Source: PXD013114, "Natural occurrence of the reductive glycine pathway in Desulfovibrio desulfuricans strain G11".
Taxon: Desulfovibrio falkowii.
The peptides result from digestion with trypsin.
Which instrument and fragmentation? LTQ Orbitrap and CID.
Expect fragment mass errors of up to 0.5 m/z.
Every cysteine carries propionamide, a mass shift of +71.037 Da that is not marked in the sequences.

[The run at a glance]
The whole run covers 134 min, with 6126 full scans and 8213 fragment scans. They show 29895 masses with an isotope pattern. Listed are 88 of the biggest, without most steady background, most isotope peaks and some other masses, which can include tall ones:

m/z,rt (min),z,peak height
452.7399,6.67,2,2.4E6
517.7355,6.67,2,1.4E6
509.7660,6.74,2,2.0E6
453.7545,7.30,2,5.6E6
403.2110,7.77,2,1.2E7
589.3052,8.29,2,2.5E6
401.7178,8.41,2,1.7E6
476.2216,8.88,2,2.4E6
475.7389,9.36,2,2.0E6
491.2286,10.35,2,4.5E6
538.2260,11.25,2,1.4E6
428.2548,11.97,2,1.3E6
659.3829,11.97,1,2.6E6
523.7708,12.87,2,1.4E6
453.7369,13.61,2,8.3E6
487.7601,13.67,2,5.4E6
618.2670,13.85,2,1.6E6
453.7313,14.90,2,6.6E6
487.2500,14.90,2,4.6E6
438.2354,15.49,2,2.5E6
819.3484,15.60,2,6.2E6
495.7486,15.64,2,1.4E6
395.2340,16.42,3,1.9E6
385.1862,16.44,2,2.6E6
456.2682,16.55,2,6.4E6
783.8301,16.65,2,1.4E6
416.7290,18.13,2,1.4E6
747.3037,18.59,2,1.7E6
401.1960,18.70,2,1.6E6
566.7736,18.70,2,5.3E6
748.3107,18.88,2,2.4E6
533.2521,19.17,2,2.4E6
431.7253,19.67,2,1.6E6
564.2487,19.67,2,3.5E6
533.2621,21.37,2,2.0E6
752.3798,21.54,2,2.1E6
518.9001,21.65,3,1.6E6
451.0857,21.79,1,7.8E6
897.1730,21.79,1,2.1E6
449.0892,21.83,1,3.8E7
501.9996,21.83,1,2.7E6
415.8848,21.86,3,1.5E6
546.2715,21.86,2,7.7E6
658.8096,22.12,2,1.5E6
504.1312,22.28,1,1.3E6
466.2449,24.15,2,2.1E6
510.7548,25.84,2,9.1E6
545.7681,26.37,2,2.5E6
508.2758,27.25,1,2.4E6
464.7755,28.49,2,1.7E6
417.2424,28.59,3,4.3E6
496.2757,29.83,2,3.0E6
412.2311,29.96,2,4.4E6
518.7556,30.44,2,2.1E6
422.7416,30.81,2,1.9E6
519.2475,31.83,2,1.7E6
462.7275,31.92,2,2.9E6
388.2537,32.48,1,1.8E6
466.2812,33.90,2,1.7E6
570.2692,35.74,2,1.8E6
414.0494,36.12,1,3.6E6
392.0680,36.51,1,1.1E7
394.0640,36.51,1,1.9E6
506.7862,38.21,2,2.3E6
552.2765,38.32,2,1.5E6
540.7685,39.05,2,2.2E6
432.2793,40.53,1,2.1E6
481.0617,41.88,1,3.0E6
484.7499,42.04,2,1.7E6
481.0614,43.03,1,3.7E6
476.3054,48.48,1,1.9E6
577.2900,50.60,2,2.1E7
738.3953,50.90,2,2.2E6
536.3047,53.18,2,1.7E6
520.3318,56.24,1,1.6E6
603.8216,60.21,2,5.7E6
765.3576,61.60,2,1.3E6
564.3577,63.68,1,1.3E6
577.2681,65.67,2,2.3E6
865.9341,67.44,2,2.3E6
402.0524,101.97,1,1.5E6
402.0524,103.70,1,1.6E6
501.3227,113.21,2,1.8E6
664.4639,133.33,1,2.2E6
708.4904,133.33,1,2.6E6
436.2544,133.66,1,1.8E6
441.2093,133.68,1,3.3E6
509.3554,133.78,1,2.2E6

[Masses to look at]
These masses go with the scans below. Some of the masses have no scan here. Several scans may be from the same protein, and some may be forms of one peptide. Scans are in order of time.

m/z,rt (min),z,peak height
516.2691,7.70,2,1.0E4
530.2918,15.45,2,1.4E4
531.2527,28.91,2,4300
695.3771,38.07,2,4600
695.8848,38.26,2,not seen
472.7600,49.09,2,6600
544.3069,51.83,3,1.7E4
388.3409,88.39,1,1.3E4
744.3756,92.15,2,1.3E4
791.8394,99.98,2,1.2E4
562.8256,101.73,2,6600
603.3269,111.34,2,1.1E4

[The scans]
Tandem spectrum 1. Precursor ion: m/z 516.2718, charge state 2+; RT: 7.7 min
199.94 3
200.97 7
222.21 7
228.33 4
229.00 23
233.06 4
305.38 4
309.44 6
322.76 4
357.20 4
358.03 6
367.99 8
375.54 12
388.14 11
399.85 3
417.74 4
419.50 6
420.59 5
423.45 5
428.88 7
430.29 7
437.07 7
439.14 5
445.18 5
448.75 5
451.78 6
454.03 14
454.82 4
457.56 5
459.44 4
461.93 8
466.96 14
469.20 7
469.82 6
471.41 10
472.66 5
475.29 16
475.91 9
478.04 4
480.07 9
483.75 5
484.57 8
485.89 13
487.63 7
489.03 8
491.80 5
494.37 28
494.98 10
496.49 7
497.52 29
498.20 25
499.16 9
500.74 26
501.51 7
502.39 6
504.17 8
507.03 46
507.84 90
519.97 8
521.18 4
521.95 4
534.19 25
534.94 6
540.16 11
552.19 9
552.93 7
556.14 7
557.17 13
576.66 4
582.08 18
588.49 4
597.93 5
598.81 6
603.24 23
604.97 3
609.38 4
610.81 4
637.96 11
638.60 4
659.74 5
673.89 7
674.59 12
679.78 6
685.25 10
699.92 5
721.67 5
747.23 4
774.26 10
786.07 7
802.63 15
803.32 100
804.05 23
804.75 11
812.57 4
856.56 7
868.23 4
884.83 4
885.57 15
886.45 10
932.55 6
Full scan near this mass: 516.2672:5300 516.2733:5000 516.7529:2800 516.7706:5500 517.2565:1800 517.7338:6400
Interpreted peaks: 475.29 -> y_4; 603.24 -> y_5 +Q; 803.32 -> y_7 +EA; 229.00 -> b_2 +VE; 358.03 -> b_3 +E; 557.17 -> b_5 +AQ; 685.25 -> b_6 +Q; 540.16 -> b_5-NH3; 200.97 -> a_2; 507.03 -> precursor-H2O^2
Leading candidate: VEEAQQTVK
Confidence in the match: 99%
Next best: none

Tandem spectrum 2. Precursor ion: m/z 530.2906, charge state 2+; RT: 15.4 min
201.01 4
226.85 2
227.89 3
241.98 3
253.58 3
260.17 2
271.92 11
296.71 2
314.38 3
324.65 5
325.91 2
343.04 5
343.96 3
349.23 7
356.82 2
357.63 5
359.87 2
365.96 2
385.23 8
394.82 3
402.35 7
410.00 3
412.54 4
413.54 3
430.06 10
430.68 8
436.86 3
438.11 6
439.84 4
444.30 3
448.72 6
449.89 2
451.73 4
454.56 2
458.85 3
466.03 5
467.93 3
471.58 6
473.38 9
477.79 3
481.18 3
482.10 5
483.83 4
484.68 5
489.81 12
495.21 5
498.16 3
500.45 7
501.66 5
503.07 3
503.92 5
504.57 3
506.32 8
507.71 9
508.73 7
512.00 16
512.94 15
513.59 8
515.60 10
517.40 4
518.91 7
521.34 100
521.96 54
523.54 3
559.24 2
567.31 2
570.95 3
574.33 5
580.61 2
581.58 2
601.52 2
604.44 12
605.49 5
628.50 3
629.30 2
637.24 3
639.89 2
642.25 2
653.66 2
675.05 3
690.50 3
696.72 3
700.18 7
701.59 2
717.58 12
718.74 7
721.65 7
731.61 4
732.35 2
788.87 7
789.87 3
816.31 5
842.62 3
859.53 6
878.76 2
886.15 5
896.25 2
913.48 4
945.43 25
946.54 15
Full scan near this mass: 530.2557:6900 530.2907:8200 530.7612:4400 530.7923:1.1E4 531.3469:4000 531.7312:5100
Interpreted peaks: 402.35 -> y_3 +KVR; 517.40 -> y_4 +D; 604.44 -> y_5 +S; 717.58 -> y_6 +L; 859.53 -> y_8 +AA; 430.68 -> y_8^2; 271.92 -> b_3 +EAA; 521.34 -> precursor-H2O^2; 605.49 -> y_5 isotope; 718.74 -> y_6 isotope
Leading candidate: EAAALSDKVR
Confidence in the match: 85%
Next best: none

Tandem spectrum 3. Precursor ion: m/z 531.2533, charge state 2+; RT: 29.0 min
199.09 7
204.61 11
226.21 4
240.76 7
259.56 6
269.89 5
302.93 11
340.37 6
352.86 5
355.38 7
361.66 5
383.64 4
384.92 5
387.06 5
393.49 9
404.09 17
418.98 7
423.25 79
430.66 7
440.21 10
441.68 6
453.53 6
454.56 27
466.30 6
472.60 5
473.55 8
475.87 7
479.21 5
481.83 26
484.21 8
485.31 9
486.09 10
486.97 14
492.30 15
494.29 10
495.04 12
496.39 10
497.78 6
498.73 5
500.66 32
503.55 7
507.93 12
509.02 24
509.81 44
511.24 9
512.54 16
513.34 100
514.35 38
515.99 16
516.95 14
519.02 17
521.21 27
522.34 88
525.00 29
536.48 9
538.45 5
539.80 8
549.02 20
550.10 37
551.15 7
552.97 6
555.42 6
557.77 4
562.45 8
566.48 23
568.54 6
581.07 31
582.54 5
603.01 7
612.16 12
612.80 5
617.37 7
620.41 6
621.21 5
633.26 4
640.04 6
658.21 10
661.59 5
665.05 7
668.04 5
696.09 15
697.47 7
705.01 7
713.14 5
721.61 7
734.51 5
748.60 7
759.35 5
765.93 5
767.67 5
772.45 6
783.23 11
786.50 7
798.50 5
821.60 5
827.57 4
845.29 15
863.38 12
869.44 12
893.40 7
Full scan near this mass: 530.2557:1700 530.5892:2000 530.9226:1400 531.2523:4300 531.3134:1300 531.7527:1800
Interpreted peaks: 302.93 -> y_2 +QR; 404.09 -> y_3 +T; 845.29 -> y_7; 423.25 -> y_7^2; 658.21 -> b_6; 759.35 -> b_7 +T; 387.06 -> y_3-NH3; 199.09 -> b_2-H2O; 522.34 -> precursor-H2O^2
Leading candidate: ESPWGTTQR
Confidence in the match: 98%
Next best: none

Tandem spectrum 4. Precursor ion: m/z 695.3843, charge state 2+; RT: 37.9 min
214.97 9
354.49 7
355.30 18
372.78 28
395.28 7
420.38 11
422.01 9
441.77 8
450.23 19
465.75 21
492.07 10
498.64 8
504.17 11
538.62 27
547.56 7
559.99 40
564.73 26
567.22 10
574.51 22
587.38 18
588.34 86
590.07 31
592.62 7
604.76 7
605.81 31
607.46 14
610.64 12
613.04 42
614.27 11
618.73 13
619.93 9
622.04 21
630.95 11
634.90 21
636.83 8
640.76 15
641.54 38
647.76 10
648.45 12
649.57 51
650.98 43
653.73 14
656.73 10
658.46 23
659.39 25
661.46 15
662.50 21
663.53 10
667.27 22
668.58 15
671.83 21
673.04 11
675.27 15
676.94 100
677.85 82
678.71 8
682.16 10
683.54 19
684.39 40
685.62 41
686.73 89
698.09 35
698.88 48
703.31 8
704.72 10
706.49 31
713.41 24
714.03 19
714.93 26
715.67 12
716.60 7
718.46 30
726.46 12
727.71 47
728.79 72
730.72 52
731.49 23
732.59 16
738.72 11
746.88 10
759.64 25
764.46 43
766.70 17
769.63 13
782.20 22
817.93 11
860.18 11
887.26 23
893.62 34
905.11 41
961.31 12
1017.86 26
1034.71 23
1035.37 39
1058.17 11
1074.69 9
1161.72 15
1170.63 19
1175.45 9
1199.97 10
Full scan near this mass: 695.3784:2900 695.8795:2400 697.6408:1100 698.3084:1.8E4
Interpreted peaks: 504.17 -> y_4; 706.49 -> y_6 +SD; 1074.69 -> y_10; 1175.45 -> y_11 +T; 588.34 -> y_11^2; 214.97 -> b_2 +TL; 684.39 -> b_7; 355.30 -> b_4-H2O; 686.73 -> precursor-H2O^2
Leading candidate: TLTGIVVSDKNDK
Confidence in the match: 95%
Next best: none

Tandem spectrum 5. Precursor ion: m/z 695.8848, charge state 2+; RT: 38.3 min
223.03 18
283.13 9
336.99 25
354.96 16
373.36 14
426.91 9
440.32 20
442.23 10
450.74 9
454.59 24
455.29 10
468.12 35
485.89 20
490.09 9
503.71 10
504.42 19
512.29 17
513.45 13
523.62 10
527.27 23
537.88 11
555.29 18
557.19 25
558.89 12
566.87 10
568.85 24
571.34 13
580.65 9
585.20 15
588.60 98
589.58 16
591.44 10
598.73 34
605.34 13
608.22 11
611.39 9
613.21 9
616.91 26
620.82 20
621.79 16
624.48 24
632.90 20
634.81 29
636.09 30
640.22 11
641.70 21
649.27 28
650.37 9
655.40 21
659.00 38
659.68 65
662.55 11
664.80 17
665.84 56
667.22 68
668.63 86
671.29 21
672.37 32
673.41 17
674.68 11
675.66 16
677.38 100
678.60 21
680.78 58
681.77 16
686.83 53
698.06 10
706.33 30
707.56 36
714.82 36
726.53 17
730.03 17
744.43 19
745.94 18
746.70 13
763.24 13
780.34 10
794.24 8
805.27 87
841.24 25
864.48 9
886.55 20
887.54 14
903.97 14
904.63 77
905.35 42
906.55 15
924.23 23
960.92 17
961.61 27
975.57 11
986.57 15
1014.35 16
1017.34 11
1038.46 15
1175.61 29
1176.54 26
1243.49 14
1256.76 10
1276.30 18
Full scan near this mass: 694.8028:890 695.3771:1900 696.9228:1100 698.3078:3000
Interpreted peaks: 504.42 -> y_4; 706.33 -> y_6 +SD; 805.27 -> y_7 +V; 904.63 -> y_8 +V; 1175.61 -> y_11 +TGI; 588.60 -> y_11^2; 373.36 -> b_4; 585.20 -> b_6 +IV; 886.55 -> b_9 +VSD; 1243.49 -> b_12 +KND; 686.83 -> precursor-H2O^2; 887.54 -> b_9 isotope; 1176.54 -> y_11 isotope
Leading candidate: TLTGIVVSDKNDK via the M+1 peak
Confidence in the match: 99%
Next best: none

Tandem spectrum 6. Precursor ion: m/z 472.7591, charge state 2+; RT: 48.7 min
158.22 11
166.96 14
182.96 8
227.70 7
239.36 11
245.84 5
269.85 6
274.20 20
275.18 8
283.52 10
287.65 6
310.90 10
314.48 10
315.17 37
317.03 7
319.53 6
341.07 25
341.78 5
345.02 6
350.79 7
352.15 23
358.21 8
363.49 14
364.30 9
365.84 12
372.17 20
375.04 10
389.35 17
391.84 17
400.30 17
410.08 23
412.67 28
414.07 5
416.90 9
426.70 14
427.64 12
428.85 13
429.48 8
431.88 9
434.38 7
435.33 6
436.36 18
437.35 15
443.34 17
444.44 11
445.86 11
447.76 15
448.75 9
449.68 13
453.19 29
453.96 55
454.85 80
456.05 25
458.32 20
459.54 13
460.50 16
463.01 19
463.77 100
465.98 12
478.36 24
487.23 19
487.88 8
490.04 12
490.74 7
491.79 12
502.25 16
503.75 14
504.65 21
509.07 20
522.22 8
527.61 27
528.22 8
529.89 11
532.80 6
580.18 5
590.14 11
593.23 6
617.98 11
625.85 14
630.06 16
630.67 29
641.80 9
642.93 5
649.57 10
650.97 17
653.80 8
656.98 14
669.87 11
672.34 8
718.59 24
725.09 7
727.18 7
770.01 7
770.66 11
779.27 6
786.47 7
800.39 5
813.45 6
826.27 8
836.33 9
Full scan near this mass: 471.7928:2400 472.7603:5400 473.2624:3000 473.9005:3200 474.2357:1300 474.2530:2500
Interpreted peaks: 274.20 -> y_2 +VR; 389.35 -> y_3 +D; 502.25 -> y_4 +L; 800.39 -> y_7 +GLQ; 315.17 -> b_4; 443.34 -> b_5 +Q; 463.77 -> precursor-H2O^2
Leading candidate: GSGLQLDVR
Confidence in the match: 95%
Next best: none

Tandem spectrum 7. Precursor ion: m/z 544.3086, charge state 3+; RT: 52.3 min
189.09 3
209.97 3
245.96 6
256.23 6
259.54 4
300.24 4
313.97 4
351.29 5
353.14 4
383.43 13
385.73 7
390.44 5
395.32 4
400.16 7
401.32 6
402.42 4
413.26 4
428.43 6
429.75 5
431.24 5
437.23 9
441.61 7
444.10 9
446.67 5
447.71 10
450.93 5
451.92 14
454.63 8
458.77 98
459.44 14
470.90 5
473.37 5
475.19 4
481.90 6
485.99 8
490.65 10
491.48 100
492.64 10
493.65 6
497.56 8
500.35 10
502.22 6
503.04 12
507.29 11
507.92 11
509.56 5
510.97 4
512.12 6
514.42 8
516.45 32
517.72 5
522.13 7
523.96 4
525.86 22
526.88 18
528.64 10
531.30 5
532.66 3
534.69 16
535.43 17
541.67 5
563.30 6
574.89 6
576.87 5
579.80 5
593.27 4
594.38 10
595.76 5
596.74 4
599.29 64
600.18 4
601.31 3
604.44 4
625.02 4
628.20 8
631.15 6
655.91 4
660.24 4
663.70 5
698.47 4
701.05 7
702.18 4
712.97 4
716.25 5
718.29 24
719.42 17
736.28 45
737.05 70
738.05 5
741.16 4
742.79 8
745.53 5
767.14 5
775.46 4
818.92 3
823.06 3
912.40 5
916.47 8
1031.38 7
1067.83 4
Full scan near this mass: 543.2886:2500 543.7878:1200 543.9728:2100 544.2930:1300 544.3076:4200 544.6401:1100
Interpreted peaks: 431.24 -> y_4; 502.22 -> y_5 +A; 599.29 -> y_6 +P; 912.40 -> y_9 +GQQ; 736.28 -> y_14^2; 491.48 -> y_14^3; 256.23 -> b_3 +GTP; 718.29 -> b_7; 775.46 -> b_8 +G; 516.45 -> b_10^2 +QQ; 742.79 -> b_15^2; 507.29 -> b_10-H2O^2; 600.18 -> y_6 isotope
Leading candidate: GTPLHLVGQQPAVGQK via the M+1 peak
Confidence in the match: 99%
Next best: none

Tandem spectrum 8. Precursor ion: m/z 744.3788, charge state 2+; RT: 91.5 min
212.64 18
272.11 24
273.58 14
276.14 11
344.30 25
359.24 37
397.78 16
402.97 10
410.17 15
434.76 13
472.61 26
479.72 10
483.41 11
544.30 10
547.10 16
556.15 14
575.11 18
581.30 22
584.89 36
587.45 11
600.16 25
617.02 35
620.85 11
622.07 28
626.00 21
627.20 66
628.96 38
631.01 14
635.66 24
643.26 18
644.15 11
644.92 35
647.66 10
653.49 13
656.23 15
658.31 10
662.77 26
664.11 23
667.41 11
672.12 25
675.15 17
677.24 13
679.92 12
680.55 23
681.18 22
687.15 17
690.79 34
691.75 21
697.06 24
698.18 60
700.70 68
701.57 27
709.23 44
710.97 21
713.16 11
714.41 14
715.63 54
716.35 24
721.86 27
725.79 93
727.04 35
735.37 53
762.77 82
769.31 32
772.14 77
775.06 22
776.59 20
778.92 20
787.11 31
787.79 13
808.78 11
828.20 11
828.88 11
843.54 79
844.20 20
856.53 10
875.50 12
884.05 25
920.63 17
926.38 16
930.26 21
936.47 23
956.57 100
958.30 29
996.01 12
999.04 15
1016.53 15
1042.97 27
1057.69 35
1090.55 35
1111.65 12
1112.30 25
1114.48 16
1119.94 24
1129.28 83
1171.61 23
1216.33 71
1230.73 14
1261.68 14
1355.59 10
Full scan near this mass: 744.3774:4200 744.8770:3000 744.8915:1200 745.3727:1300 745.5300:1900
Interpreted peaks: 272.11 -> y_2 +PR; 359.24 -> y_3 +S; 772.14 -> y_7; 956.57 -> y_9 +LA; 644.92 -> b_6; 787.11 -> b_8 +AA; 1129.28 -> b_11 +NDL; 1216.33 -> b_12 +S; 627.20 -> b_6-H2O; 698.18 -> b_7-H2O; 1112.30 -> b_11-NH3; 402.97 -> a_4; 735.37 -> precursor-H2O^2
Leading candidate: APDFTLAANDLSPR
Confidence in the match: 99%
Next best: none

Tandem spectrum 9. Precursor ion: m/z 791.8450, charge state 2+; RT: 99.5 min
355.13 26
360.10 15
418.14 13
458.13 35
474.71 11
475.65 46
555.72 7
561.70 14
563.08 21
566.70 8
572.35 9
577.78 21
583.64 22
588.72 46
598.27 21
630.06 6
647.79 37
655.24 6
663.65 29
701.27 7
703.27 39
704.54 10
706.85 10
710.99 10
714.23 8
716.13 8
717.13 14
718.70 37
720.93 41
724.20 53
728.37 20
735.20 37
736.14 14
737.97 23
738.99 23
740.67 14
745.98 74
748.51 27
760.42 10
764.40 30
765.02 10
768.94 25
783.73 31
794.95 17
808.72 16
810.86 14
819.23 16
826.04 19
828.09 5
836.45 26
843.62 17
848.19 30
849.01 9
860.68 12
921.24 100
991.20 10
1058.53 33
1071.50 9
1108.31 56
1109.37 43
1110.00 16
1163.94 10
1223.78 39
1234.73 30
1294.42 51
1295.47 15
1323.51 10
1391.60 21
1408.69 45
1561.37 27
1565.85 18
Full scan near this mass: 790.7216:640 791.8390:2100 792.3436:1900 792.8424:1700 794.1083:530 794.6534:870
Interpreted peaks: 848.19 -> y_7; 1108.31 -> y_9 +PY; 1223.78 -> y_10 +D; 1294.42 -> y_11 +A; 647.79 -> y_11^2; 1408.69 -> y_12 +N; 360.10 -> b_3 +CNA; 572.35 -> b_5 +DP; 735.20 -> b_6 +Y; 921.24 -> b_8 +GE; 458.13 -> b_4-NH3; 717.13 -> b_6-H2O; 1391.60 -> y_12-NH3 or b_12-NH3; 783.73 -> precursor-NH3^2; 736.14 -> b_6 isotope; 849.01 -> y_7 isotope; 1109.37 -> y_9 isotope; 1295.47 -> y_11 isotope
Leading candidate: CNADPYGEGWLMR
Confidence in the match: 99%
Next best: none

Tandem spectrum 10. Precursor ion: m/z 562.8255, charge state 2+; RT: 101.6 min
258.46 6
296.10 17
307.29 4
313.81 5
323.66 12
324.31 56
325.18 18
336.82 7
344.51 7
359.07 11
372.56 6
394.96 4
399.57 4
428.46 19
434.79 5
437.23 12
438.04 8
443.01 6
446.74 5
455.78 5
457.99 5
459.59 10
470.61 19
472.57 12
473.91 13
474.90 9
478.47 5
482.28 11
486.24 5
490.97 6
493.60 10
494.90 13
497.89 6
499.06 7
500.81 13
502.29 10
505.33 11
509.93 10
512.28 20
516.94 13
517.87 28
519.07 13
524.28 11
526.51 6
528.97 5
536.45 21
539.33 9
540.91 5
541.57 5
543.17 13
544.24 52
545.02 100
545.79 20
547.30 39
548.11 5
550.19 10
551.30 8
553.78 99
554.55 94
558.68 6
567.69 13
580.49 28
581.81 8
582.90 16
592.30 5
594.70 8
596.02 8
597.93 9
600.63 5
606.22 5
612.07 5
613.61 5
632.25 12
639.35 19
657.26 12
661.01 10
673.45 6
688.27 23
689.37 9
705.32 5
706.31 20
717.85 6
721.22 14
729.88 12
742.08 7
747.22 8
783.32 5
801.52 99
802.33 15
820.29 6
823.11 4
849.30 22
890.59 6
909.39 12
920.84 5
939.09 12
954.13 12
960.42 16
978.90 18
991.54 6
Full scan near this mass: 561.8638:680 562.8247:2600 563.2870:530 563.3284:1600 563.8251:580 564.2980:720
Interpreted peaks: 502.29 -> y_4; 801.52 -> y_7 +LVS; 324.31 -> b_2 +WH; 437.23 -> b_3 +L; 536.45 -> b_4 +V; 296.10 -> a_2; 553.78 -> precursor-H2O^2; 802.33 -> y_7 isotope
Leading candidate: WHLVSIIEK
Confidence in the match: 98%
Next best: none

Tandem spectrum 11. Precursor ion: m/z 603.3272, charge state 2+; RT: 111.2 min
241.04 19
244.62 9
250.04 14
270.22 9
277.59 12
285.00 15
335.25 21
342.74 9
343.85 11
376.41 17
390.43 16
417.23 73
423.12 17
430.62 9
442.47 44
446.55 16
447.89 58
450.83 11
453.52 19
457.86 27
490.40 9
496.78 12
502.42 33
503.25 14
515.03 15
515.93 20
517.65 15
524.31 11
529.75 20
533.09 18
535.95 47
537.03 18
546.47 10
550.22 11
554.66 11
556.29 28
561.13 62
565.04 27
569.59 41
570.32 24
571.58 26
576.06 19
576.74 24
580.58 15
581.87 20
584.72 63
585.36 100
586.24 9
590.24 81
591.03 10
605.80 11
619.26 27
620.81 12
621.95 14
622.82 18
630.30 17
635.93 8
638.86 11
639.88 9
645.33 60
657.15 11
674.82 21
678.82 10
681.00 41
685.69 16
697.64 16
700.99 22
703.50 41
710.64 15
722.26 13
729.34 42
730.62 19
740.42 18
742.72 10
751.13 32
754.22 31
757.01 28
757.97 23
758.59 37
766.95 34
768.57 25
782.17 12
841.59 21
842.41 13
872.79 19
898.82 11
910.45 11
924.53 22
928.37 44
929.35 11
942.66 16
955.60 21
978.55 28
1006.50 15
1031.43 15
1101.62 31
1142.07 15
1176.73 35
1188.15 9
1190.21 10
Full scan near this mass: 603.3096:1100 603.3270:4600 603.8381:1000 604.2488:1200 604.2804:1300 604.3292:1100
Interpreted peaks: 417.23 -> y_3 +ELR; 645.33 -> y_5 +ID; 758.59 -> y_6 +L; 928.37 -> y_8 +GL; 335.25 -> b_3 +NYG; 447.89 -> b_4 +L; 561.13 -> b_5 +L; 1031.43 -> b_9; 250.04 -> a_2; 929.35 -> y_8 isotope
Leading candidate: NYGLLIDELR
Confidence in the match: 99%
Next best: none

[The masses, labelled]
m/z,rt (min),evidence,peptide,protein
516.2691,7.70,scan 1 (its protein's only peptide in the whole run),VEEAQQTVK,4Fe-4S ferredoxin-type domain-containing protein (A0ABQ0E5C8) (rests on one peptide)
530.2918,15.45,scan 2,EAAALSDKVR,tpx
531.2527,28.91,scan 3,ESPWGTTQR,N-acetylneuraminate synthase family protein (A0ABQ0E877)
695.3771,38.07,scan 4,TLTGIVVSDKNDK,rpsQ
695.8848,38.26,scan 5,TLTGIVVSDKNDK via the M+1 peak,rpsQ
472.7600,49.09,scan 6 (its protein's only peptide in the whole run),GSGLQLDVR,Nickel-dependent hydrogenase large subunit (A0ABQ0E597) (rests on one peptide)
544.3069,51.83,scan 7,GTPLHLVGQQPAVGQK via the M+1 peak,tpx
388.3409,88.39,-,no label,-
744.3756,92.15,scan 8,APDFTLAANDLSPR,tpx
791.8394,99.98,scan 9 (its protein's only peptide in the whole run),CNADPYGEGWLMR,Glycine cleavage system H protein (A0ABQ0E9F7) (rests on one peptide)
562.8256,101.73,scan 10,WHLVSIIEK,rpsQ
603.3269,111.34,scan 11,NYGLLIDELR,tpx

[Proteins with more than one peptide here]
- Scans 2, 7, 8 and 11: 4 peptides of Thiol peroxidase (tpx, A0ABQ0E8R4). These scans cover residues 8-37, 70-79 and 117-126 of its 167 residues.
- Scans 4, 5 and 10: 2 peptides of Small ribosomal subunit protein uS17 (rpsQ, A0ABQ0E9I6). These scans cover residues 11-23 and 77-85 of its 87 residues.